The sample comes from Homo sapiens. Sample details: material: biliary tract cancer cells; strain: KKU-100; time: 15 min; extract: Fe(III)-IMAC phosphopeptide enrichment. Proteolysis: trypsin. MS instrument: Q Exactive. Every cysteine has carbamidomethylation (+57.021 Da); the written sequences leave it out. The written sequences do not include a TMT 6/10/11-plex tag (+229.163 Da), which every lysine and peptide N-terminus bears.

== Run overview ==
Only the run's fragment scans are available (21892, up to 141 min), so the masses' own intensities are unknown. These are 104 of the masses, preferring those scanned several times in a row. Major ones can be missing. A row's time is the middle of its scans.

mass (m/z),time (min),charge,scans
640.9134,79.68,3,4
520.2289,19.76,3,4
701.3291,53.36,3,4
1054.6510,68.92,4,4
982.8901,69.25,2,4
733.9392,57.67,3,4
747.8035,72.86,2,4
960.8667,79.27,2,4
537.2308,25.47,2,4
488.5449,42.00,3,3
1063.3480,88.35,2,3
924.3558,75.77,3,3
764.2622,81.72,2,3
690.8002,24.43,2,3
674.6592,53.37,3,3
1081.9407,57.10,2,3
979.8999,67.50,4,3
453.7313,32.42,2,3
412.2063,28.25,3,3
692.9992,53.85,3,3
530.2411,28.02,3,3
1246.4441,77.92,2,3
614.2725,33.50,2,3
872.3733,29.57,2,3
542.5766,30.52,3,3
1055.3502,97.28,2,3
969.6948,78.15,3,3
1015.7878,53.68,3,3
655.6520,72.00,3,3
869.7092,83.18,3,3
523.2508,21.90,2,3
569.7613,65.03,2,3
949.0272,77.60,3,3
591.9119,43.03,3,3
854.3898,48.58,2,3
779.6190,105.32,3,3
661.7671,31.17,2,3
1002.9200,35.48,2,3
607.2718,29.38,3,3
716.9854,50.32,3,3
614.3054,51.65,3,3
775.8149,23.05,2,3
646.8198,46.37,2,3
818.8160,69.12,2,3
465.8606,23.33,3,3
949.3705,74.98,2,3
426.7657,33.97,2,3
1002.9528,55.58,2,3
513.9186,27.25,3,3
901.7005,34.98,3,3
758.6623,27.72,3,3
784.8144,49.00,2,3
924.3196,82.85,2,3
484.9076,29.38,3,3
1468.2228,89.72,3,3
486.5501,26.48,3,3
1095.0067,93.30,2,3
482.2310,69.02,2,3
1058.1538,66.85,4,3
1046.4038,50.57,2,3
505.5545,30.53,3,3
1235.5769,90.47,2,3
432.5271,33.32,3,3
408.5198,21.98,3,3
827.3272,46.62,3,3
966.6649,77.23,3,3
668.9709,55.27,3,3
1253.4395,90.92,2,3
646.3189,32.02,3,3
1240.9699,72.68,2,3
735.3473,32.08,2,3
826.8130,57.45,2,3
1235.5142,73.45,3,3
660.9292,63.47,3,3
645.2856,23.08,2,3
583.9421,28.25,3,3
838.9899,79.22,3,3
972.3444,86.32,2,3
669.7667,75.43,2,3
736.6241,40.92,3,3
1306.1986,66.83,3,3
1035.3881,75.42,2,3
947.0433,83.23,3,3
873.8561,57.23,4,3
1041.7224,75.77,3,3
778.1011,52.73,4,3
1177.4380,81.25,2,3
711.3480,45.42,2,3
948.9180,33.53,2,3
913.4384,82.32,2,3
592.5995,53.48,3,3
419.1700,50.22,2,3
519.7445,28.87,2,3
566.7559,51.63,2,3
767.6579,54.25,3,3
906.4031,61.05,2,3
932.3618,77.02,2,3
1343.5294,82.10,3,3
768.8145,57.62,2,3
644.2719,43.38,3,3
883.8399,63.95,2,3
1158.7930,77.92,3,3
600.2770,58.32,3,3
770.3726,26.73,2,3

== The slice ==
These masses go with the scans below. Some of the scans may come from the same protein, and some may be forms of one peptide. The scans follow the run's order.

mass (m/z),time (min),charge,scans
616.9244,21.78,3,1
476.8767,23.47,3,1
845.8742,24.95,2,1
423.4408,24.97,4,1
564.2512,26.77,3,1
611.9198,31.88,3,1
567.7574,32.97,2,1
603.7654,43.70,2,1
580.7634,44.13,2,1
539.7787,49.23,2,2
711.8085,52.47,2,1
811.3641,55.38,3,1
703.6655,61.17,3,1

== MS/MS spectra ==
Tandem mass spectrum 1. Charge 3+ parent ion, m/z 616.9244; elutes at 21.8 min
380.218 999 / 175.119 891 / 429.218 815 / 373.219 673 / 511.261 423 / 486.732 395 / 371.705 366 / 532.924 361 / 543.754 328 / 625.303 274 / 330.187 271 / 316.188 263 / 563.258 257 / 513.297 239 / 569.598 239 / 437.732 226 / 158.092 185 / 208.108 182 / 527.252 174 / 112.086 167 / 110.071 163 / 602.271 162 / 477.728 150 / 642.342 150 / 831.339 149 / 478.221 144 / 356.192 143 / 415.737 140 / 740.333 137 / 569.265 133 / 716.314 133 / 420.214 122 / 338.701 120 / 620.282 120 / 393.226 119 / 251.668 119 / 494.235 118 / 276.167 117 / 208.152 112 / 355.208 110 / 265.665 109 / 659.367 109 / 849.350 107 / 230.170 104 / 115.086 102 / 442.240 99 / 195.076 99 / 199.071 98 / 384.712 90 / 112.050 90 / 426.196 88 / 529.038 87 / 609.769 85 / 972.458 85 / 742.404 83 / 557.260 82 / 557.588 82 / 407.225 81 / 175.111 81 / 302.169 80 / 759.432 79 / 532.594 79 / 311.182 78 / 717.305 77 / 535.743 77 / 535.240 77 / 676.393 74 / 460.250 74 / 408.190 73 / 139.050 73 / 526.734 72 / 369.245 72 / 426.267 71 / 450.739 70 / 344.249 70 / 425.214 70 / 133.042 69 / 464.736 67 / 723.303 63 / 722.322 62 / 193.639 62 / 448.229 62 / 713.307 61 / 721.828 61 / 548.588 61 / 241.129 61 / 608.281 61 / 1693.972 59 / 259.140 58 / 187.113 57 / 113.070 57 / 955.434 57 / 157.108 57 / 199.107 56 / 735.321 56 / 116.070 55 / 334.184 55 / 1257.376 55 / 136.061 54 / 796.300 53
Fragment assignments: y1+ at 175.119, y3+ at 373.219, b4++ at 330.187, b3-NH3+ at 513.297, y1-NH3+ at 158.092, imm R-NH3 at 112.086, y5-H3PO4+ at 602.271, b4-NH3+ at 642.342, y3-NH3+ at 356.192, y6-H3PO4+ at 716.314, y2+ at 276.167, y3-H2O+ at 355.208, b3++ at 265.665, b4+ at 659.367, whole tag at 230.170, y4-H3PO4+ at 442.240, b5-CH4SO+ at 742.404, b2-NH3+ at 426.267, imm C(cam) at 133.042, b1++ at 193.639, y2-NH3+ at 259.140, y3++ at 187.113, y1-H2O+ at 157.108
Best candidate: RGSEM[Oxidation]DNNCS[Phospho]PTR [0.98]

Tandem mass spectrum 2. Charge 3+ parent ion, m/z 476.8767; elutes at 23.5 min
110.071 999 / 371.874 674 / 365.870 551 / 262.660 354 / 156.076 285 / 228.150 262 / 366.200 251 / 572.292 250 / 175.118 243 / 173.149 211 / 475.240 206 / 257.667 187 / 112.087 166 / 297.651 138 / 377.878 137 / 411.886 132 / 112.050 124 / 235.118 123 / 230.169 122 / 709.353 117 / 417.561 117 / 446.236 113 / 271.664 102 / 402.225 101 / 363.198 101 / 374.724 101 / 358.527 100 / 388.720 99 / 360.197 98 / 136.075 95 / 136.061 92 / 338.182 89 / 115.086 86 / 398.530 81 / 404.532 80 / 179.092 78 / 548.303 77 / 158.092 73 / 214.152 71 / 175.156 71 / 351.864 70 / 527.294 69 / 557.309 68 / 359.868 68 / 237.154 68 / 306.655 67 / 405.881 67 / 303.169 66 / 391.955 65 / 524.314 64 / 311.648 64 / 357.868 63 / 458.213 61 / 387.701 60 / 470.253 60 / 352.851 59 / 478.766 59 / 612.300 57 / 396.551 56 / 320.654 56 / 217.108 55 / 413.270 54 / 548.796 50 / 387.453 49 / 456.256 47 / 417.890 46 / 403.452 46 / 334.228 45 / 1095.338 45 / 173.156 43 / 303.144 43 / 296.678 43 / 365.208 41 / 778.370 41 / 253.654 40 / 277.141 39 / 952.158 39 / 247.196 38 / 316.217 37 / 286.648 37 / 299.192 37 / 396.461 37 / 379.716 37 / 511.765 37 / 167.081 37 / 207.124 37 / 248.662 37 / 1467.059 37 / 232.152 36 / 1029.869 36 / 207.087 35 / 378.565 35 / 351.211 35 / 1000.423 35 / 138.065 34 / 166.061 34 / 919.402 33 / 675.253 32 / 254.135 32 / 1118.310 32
Fragment assignments: imm H at 110.071, y1+ at 156.076, b2-H3PO4++ at 228.150, y3+ at 475.240, imm R-NH3 at 112.087, whole tag at 230.169, y5+ at 709.353, imm Y at 136.075, y4++ at 306.655, b3-H3PO4++ at 311.648, y3-NH3+ at 458.213, y4+ at 612.300, y6-H3PO4+ at 778.370, b2++ at 277.141, y1-H2O+ at 138.065
Best candidate: S[Phospho]RS[Phospho]PHYRH [0.99]

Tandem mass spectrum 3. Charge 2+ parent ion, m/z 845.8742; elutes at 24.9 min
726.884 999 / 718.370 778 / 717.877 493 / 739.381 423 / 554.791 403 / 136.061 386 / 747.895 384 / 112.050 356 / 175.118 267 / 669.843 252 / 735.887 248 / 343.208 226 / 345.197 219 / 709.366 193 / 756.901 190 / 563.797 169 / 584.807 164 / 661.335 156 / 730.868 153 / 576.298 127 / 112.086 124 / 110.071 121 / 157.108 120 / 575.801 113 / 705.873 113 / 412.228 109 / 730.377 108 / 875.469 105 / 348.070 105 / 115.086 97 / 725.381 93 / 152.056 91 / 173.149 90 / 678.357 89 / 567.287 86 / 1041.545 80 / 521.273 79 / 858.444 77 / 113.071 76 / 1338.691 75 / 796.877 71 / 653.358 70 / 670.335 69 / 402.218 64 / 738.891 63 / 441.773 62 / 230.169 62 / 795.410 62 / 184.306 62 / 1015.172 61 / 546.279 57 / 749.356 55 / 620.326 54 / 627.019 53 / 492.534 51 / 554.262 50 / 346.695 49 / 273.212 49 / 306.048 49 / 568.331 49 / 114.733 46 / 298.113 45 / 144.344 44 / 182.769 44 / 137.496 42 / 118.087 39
Fragment assignments: y1+ at 175.118, y3+ at 343.208, b1+ at 345.197, imm R-NH3 at 112.086, imm H at 110.071, y1-H2O+ at 157.108, y4-H3PO4+ at 412.228, b4-NH3+ at 678.357, b5+ at 858.444, p-H3PO4++ at 796.877, b2+ at 402.218, whole tag at 230.169, y5-H3PO4+ at 568.331
Best candidate: DGHRYS[Phospho]RS[Phospho]PAR [0.85]

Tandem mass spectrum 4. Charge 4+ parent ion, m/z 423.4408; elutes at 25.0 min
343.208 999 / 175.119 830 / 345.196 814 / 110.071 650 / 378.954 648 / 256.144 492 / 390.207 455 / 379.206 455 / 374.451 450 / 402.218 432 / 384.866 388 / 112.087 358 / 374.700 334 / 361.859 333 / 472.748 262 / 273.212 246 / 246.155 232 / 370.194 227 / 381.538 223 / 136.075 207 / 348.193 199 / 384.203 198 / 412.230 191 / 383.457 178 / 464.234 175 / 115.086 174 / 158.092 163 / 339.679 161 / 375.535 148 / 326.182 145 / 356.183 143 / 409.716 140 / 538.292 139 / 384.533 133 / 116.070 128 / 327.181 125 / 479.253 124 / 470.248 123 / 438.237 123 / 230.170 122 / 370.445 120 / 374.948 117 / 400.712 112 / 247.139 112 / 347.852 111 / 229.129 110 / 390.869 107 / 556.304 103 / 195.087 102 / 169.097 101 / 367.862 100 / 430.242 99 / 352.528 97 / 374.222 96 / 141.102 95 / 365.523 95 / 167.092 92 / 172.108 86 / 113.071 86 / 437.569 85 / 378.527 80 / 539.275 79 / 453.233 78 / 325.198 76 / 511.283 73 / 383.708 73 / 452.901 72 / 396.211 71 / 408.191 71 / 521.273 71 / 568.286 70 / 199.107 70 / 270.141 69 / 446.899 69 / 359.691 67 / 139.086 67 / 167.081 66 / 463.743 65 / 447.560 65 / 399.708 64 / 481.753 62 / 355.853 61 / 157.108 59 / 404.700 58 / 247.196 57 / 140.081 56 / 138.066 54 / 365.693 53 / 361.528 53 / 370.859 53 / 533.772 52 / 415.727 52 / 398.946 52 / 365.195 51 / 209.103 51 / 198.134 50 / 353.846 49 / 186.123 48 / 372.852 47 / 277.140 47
The same neutral mass as scan 3, in a different charge state and at about the same time. Recurring here: scan 3's b1+, b2+, y1+ and y3+.
Fragment assignments: y3+ at 343.208, y1+ at 175.119, b1+ at 345.196, imm H at 110.071, b2+ at 402.218, imm R-NH3 at 112.087, y2+ at 246.155, imm Y at 136.075, b4++ at 348.193, b2-H2O+ at 384.203, y4-H3PO4+ at 412.230, b6-H3PO4++ at 464.234, y1-NH3+ at 158.092, b4-NH3++ at 339.679, y3-NH3+ at 326.182, whole tag at 230.170, y2-NH3+ at 229.129, a2+ at 374.222, y3++ at 172.108, b3+ at 539.275, y3-H2O+ at 325.198, a3+ at 511.283, b3++ at 270.141, y1-H2O+ at 157.108, p-H3PO4++++ at 398.946
Best candidate: DGHRYS[Phospho]RS[Phospho]PAR [0.65]; DGHRY[Phospho]SRS[Phospho]PAR [0.30]
The peaks do not settle the modification site.

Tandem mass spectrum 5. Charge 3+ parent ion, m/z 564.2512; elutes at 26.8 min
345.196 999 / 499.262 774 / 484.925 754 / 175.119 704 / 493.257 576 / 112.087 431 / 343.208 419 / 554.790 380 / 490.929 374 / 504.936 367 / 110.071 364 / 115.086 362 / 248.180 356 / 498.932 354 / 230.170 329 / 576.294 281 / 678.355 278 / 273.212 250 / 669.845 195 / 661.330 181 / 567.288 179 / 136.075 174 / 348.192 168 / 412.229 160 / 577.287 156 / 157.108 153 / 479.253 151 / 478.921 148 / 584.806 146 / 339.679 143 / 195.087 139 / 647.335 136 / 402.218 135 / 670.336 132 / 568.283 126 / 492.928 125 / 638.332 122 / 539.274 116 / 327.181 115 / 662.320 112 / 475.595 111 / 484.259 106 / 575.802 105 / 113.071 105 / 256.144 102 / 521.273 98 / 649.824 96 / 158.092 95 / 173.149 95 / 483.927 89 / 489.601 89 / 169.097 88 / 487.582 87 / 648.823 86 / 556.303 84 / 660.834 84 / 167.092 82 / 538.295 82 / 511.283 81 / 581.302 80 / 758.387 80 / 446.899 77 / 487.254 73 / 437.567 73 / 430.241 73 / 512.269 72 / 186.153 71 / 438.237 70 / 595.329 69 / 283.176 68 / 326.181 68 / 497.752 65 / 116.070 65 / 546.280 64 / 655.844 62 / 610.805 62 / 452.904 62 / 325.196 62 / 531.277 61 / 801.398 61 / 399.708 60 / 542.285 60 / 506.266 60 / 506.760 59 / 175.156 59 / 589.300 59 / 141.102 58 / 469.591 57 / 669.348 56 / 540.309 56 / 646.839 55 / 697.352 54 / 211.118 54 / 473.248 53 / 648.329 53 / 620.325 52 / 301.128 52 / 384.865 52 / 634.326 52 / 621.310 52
The same neutral mass as scan 3, in a different charge state, but 2 min later. Shared peaks include that scan's b1+, b2+, y1+ and y3+.
Fragment assignments: b1+ at 345.196, y1+ at 175.119, imm R-NH3 at 112.087, y3+ at 343.208, imm H at 110.071, whole tag at 230.170, b4-NH3+ at 678.355, imm Y at 136.075, b4++ at 348.192, y4-H3PO4+ at 412.229, y1-H2O+ at 157.108, b4-NH3++ at 339.679, b2+ at 402.218, b3+ at 539.274, y1-NH3+ at 158.092, a3+ at 511.283, y3-NH3+ at 326.181, y3-H2O+ at 325.196, b7-H3PO4++ at 542.285
Best candidate: DGHRYS[Phospho]RS[Phospho]PAR [0.80]; DGHRY[Phospho]SRS[Phospho]PAR [0.15]
The peaks do not settle the modification site.

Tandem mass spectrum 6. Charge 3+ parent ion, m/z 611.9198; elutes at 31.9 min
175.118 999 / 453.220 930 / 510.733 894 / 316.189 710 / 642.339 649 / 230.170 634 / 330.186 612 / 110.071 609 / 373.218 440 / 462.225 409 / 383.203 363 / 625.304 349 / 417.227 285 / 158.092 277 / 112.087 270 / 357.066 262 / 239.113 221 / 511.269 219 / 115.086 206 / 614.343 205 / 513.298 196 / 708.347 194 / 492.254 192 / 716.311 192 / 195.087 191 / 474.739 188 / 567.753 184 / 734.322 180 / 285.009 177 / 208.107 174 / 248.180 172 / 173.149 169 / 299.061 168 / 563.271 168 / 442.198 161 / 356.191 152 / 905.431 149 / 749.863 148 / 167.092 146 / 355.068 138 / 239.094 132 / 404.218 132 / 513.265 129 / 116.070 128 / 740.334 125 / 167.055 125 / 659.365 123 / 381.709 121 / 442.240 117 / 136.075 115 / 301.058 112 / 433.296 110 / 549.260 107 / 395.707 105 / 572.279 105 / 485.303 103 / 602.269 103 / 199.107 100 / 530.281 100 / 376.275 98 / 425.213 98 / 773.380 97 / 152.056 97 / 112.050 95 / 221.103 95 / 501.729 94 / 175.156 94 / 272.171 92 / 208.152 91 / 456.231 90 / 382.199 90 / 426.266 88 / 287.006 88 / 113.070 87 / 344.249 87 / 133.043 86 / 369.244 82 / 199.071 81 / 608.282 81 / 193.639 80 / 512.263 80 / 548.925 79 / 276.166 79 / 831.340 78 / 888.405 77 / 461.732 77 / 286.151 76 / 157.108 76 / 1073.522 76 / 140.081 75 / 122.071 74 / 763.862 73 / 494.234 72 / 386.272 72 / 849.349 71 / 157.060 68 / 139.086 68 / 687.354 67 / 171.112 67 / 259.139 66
Against scan 1, the neutral mass is about 15.01 Da lighter. Shared peaks include scan 1's b1++, b4+, b4++, y1+, y2+ and y3+.
Fragment assignments: y1+ at 175.118, b6++ at 453.220, b7++ at 510.733, b4-NH3+ at 642.339, whole tag at 230.170, b4++ at 330.186, y3+ at 373.218, y1-NH3+ at 158.092, imm R-NH3 at 112.087, b3-NH3+ at 513.298, y6-H3PO4+ at 716.311, b8++ at 567.753, y3-NH3+ at 356.191, b6+ at 905.431, b4+ at 659.365, y4-H3PO4+ at 442.240, b5++ at 395.707, y5-H3PO4+ at 602.269, b5-NH3+ at 773.380, b7-H2O++ at 501.729, b2-NH3+ at 426.266, imm C(cam) at 133.043, b1++ at 193.639, y2+ at 276.166, y7-H3PO4+ at 831.340, b6-NH3+ at 888.405, y1-H2O+ at 157.108, b1+ at 386.272, y2-NH3+ at 259.139
Best candidate: RGSEMDN[Deamidated]NCS[Phospho]PTR [0.90]

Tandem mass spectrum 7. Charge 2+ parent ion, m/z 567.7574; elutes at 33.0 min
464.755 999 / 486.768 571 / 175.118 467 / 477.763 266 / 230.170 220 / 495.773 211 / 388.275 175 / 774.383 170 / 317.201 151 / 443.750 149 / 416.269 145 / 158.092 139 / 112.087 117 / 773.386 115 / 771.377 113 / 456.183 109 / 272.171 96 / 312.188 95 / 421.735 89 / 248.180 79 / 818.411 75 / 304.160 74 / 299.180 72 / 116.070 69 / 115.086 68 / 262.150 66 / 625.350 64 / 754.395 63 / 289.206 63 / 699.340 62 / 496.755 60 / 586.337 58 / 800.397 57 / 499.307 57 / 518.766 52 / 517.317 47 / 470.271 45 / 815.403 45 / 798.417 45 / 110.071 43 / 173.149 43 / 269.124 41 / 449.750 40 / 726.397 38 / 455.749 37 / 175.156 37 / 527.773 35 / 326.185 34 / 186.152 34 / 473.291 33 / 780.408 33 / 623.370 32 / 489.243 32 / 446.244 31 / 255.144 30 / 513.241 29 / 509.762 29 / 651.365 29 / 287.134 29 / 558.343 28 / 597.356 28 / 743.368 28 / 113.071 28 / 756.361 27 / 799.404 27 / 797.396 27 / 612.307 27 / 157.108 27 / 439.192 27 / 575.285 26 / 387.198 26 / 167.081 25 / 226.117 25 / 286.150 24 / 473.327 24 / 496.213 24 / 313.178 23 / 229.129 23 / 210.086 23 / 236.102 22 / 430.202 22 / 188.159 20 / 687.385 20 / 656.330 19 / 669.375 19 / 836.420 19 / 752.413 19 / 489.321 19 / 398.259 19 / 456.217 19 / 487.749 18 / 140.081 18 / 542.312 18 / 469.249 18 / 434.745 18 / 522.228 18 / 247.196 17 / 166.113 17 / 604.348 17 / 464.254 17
Fragment assignments: y1+ at 175.118, whole tag at 230.170, a2+ at 388.275, b1+ at 317.201, b2+ at 416.269, y1-NH3+ at 158.092, imm R-NH3 at 112.087, y2+ at 304.160, a1+ at 289.206, b4-H3PO4+ at 586.337, b3-H2O+ at 499.307, p-H3PO4++ at 518.766, b3+ at 517.317, y2-NH3+ at 287.134, y1-H2O+ at 157.108, y3-CH4SO+ at 387.198, y2-H2O+ at 286.150, a3+ at 489.321, b2-H2O+ at 398.259
Best candidate: SVTS[Phospho]M[Oxidation]ER [0.85]; SVT[Phospho]SM[Oxidation]ER [0.10]
The peaks do not settle the modification site.

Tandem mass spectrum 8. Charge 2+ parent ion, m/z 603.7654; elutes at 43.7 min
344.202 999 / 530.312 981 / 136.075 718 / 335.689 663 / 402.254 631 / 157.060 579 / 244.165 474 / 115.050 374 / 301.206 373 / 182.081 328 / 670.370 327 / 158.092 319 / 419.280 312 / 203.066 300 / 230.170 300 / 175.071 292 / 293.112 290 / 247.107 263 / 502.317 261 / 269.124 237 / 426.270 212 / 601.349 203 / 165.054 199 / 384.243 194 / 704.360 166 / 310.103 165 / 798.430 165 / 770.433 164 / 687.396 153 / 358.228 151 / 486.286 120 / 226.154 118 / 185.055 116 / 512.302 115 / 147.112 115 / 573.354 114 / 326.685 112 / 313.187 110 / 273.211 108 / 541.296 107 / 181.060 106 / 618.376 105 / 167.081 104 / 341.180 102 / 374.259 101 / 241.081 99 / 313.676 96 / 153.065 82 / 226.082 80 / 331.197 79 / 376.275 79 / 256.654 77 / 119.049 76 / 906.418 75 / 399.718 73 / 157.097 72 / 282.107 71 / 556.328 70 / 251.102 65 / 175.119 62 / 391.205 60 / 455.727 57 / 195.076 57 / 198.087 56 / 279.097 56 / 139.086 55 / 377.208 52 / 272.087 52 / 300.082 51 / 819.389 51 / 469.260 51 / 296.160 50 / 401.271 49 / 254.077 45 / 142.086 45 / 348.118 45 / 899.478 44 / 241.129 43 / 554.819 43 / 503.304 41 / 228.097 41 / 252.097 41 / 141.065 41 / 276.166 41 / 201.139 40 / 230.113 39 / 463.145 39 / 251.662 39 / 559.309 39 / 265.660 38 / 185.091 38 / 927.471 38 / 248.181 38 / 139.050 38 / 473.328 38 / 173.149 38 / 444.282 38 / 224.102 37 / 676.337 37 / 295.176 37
Fragment assignments: b3+ at 530.312, imm Y at 136.075, b2+ at 402.254, b1+ at 301.206, y1+ at 182.081, b5-H3PO4+ at 670.370, whole tag at 230.170, y2-H2O+ at 293.112, a3+ at 502.317, b4+ at 601.349, b2-H2O+ at 384.243, b6-H3PO4+ at 798.430, b3-H2O+ at 512.302, a4+ at 573.354, a1+ at 273.211, a2+ at 374.259, b7-H3PO4+ at 927.471
Best candidate: ATQAS[Phospho]QEY [0.99]

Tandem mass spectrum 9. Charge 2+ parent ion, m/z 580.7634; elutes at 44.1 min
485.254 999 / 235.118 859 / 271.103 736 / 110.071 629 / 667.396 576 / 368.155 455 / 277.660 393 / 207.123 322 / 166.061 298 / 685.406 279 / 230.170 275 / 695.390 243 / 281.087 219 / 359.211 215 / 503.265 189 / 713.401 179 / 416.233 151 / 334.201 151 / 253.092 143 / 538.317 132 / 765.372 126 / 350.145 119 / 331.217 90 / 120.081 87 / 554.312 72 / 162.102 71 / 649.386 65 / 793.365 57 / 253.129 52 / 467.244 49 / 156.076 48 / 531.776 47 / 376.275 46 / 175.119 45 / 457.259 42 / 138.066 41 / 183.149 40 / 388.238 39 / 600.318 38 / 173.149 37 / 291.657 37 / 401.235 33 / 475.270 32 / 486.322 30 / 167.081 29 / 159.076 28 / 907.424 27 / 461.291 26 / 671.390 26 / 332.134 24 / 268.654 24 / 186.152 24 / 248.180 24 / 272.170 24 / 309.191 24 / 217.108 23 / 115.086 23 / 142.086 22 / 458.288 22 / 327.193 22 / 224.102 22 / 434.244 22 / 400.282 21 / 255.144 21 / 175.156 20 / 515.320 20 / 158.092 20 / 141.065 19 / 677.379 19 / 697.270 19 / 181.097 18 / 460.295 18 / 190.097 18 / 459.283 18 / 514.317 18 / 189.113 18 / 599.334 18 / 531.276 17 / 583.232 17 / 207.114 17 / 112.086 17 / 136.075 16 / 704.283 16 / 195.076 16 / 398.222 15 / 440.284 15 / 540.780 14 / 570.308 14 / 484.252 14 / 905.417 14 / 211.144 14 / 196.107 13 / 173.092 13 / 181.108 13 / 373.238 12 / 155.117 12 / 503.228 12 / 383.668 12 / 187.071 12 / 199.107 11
Fragment assignments: b3-H3PO4+ at 485.254, internal PH at 235.118, y2+ at 271.103, imm H at 110.071, y3+ at 368.155, internal PH-CO at 207.123, whole tag at 230.170, b5-H3PO4+ at 695.390, b1+ at 359.211, b2+ at 416.233, y2-H2O+ at 253.092, a5+ at 765.372, y3-H2O+ at 350.145, a1+ at 331.217, b5+ at 793.365, p-H3PO4++ at 531.776, internal PI-CO at 183.149, a2+ at 388.238, b3+ at 583.232, b2-H2O+ at 398.222, internal PI at 211.144
Best candidate: EGS[Phospho]PIPHD [0.98]

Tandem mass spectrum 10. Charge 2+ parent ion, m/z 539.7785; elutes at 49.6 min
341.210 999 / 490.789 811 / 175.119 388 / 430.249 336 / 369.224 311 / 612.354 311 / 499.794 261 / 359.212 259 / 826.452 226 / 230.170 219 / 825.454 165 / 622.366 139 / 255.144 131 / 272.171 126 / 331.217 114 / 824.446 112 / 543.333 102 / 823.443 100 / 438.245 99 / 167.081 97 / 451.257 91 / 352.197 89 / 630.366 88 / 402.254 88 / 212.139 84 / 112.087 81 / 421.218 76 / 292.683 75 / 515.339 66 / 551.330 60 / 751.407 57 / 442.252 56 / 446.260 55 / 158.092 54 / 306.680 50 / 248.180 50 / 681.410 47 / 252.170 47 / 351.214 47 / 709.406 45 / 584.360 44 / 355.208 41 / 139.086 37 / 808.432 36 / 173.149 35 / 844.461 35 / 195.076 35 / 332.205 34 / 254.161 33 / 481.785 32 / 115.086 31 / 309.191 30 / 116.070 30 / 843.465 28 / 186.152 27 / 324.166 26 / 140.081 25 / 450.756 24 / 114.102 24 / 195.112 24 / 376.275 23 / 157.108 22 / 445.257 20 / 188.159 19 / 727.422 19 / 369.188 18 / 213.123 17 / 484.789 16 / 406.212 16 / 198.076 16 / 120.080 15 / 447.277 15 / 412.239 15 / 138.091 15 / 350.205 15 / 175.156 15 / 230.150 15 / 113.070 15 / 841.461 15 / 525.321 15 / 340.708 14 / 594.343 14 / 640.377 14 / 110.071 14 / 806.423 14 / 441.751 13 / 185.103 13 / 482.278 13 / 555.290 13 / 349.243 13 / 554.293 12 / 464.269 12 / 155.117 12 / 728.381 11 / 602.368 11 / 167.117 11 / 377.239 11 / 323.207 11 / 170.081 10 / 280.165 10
Fragment assignments: p-H3PO4++ at 490.789, y1+ at 175.119, b2+ at 430.249, y3+ at 369.224, b4-H3PO4+ at 612.354, b1+ at 359.212, whole tag at 230.170, y6-H3PO4+ at 622.366, y2-NH3+ at 255.144, y2+ at 272.171, a1+ at 331.217, b3+ at 543.333, y4-H3PO4+ at 438.245, y3-NH3+ at 352.197, a2+ at 402.254, imm R-NH3 at 112.087, a3+ at 515.339, y5-H3PO4+ at 551.330, y1-NH3+ at 158.092, y3-H2O+ at 351.214, b5-H3PO4+ at 709.406, y2-H2O+ at 254.161, internal PP at 195.112, y1-H2O+ at 157.108, b2-H2O+ at 412.239, b3-H2O+ at 525.321, internal PP-CO at 167.117
Best candidate: EALS[Phospho]PPR [0.99]

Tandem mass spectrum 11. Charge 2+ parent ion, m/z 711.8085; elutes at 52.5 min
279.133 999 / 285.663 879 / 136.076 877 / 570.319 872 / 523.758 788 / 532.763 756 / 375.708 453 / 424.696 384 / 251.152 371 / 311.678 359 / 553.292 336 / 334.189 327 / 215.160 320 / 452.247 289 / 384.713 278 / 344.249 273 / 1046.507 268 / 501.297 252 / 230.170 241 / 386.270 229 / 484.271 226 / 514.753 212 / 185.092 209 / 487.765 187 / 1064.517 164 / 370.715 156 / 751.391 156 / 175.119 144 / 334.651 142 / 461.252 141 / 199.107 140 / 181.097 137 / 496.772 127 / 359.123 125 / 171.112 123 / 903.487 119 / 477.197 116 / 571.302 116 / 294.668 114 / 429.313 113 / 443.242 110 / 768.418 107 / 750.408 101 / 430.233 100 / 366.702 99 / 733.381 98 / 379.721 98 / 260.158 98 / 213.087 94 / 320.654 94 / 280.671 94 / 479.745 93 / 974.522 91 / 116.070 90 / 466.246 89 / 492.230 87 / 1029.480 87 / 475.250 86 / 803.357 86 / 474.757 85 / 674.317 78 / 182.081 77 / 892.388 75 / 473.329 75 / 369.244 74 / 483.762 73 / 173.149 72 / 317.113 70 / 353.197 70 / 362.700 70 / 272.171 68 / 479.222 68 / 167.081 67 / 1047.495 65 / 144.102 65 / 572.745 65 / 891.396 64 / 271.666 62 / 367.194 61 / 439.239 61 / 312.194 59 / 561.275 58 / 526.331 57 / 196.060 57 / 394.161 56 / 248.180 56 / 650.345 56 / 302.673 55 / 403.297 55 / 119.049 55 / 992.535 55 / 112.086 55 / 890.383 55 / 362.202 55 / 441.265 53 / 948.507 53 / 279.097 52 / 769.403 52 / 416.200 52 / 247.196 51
Fragment assignments: y2+ at 279.133, imm Y at 136.076, b3-H3PO4+ at 570.319, b7-H3PO4++ at 523.758, b5-H2O++ at 424.696, b4-H3PO4++ at 334.189, b5-H3PO4++ at 384.713, b7-H3PO4+ at 1046.507, b2+ at 501.297, whole tag at 230.170, b1+ at 386.270, b2-NH3+ at 484.271, internal PTYD at 477.197, b5-H3PO4+ at 768.418, b6-H3PO4++ at 466.246, y1+ at 182.081, b7++ at 572.745, y3+ at 394.161, imm R-NH3 at 112.086
Best candidate: RDS[Phospho]PTYDPY [0.98]

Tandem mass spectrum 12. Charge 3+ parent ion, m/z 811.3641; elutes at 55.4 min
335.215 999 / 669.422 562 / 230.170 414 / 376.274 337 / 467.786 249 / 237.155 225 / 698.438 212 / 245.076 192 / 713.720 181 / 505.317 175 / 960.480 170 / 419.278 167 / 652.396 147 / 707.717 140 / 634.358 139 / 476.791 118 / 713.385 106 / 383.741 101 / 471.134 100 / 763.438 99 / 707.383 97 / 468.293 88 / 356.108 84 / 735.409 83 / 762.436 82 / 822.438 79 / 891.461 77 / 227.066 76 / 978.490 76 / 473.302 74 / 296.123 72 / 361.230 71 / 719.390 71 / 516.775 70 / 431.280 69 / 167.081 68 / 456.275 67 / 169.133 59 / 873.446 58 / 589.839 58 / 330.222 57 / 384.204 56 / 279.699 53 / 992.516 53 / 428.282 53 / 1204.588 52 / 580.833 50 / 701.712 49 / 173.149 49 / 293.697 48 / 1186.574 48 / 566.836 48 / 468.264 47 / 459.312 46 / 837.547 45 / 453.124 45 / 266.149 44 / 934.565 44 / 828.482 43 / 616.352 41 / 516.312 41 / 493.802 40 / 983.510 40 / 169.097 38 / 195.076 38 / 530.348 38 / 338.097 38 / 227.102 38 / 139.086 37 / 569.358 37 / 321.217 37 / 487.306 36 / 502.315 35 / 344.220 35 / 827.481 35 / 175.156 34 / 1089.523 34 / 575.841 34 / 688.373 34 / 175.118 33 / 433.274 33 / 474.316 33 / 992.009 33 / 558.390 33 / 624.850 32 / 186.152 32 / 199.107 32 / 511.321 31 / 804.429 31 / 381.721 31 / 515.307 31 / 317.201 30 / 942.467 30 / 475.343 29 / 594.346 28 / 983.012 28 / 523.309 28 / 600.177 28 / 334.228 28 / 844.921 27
Fragment assignments: b4-H3PO4++ at 335.215, b4-H3PO4+ at 669.422, whole tag at 230.170, y1+ at 376.274, b2++ at 237.155, y2+ at 505.317, y3+ at 634.358, b5-H3PO4++ at 383.741, y4+ at 735.409, y5+ at 822.438, y6-H3PO4+ at 891.461, y7-H3PO4+ at 978.490, b2+ at 473.302, b7-H3PO4++ at 516.775, b2-NH3+ at 456.275, b4++ at 384.204, y9-H3PO4+ at 1204.588, b3++ at 293.697, y3-H2O+ at 616.352, internal PE at 227.102, b3-NH3+ at 569.358, y2-H2O+ at 487.306, b6-H3PO4++ at 433.274, a3+ at 558.390, internal PE-CO at 199.107, y5-H2O+ at 804.429, b1+ at 317.201
Best candidate: SRLT[Phospho]PVS[Phospho]PESS[Phospho]STEEK [0.70]; SRLT[Phospho]PVS[Phospho]PES[Phospho]SSTEEK [0.20]
The peaks do not settle the modification site.

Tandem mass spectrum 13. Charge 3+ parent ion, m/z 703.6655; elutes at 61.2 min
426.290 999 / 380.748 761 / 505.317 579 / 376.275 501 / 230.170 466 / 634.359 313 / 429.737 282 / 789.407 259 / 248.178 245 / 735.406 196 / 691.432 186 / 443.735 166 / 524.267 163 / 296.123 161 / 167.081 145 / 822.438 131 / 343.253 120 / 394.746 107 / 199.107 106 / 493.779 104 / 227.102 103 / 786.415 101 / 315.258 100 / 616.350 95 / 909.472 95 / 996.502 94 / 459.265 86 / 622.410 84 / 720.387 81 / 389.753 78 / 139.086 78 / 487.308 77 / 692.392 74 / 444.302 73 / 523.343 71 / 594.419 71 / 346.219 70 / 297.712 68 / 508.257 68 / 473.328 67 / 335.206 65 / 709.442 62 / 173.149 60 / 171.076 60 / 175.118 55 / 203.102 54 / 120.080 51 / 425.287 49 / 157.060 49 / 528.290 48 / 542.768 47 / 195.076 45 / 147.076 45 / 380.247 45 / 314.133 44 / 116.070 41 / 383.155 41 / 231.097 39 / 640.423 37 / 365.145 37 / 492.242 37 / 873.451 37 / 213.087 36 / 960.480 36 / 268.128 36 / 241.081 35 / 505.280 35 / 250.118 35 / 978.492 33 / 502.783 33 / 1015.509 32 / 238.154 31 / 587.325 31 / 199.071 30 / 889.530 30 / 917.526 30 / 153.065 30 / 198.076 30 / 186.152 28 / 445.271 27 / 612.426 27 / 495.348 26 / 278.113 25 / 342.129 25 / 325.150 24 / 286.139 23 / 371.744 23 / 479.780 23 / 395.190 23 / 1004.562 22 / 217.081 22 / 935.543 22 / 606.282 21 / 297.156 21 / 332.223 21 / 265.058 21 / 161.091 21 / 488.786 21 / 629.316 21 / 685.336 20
Fragment assignments: b2-H3PO4+ at 426.290, y2+ at 505.317, y1+ at 376.275, whole tag at 230.170, y3+ at 634.359, b5-H3PO4+ at 789.407, y4+ at 735.406, b2+ at 524.267, internal PES-H2O at 296.123, y5+ at 822.438, b1+ at 343.253, internal PE-CO at 199.107, internal PE at 227.102, a1+ at 315.258, y3-H2O+ at 616.350, y6+ at 909.472, y7+ at 996.502, b4-H3PO4+ at 622.410, b4+ at 720.387, y2-H2O+ at 487.308, a4+ at 692.392, b3-H3PO4+ at 523.343, internal TE-CO at 203.102, internal PES at 314.133, internal TE at 231.097, internal TE-H2O at 213.087, y7-H2O+ at 978.492, b7-H3PO4+ at 1015.509, internal ES-H2O at 199.071, internal ES at 217.081, internal S[Phospho]P at 265.058
Best candidate: LT[Phospho]PVS[Phospho]PESSSTEEK [0.99]

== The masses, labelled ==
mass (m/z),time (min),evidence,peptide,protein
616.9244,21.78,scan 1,RGSEM[Oxidation]DNNCS[Phospho]PTR,MBD4
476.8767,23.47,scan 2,S[Phospho]RS[Phospho]PHYRH,CLASRP
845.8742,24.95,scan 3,DGHRYS[Phospho]RS[Phospho]PAR,CLASRP
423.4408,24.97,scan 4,DGHRYS[Phospho]RS[Phospho]PAR (site uncertain),CLASRP
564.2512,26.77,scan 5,DGHRYS[Phospho]RS[Phospho]PAR (site uncertain),CLASRP
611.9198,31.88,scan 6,RGSEMDN[Deamidated]NCS[Phospho]PTR,MBD4
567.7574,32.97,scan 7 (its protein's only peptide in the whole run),SVTS[Phospho]M[Oxidation]ER (site uncertain),FER (rests on one peptide)
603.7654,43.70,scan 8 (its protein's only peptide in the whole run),ATQAS[Phospho]QEY,H2AX (rests on one peptide)
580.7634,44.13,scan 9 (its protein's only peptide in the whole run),EGS[Phospho]PIPHD,FOXK1 (rests on one peptide)
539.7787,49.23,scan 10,EALS[Phospho]PPR,MBD4
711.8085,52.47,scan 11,RDS[Phospho]PTYDPY,CLASRP
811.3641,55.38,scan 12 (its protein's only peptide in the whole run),SRLT[Phospho]PVS[Phospho]PESS[Phospho]STEEK (site uncertain),SQSTM1 (rests on one peptide)
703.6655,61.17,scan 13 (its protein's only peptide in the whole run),LT[Phospho]PVS[Phospho]PESSSTEEK,SQSTM1 (rests on one peptide)

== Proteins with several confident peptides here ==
- Scans 1, 6 and 10: 2 peptides of Methyl-CpG-binding domain protein 4 (MBD4, O95243). These scans cover residues 378-390 and 425-431 of its 580 residues.
- Scans 2, 3, 4, 5 and 11: 3 peptides of CLK4-associating serine/arginine rich protein (CLASRP, Q8N2M8). These scans cover residues 292-300, 449-459 and 667-674 of its 674 residues.
- Scans 12 and 13: 2 peptides of Sequestosome-1 (SQSTM1, Q13501). These scans cover residues 266-281 of its 440 residues.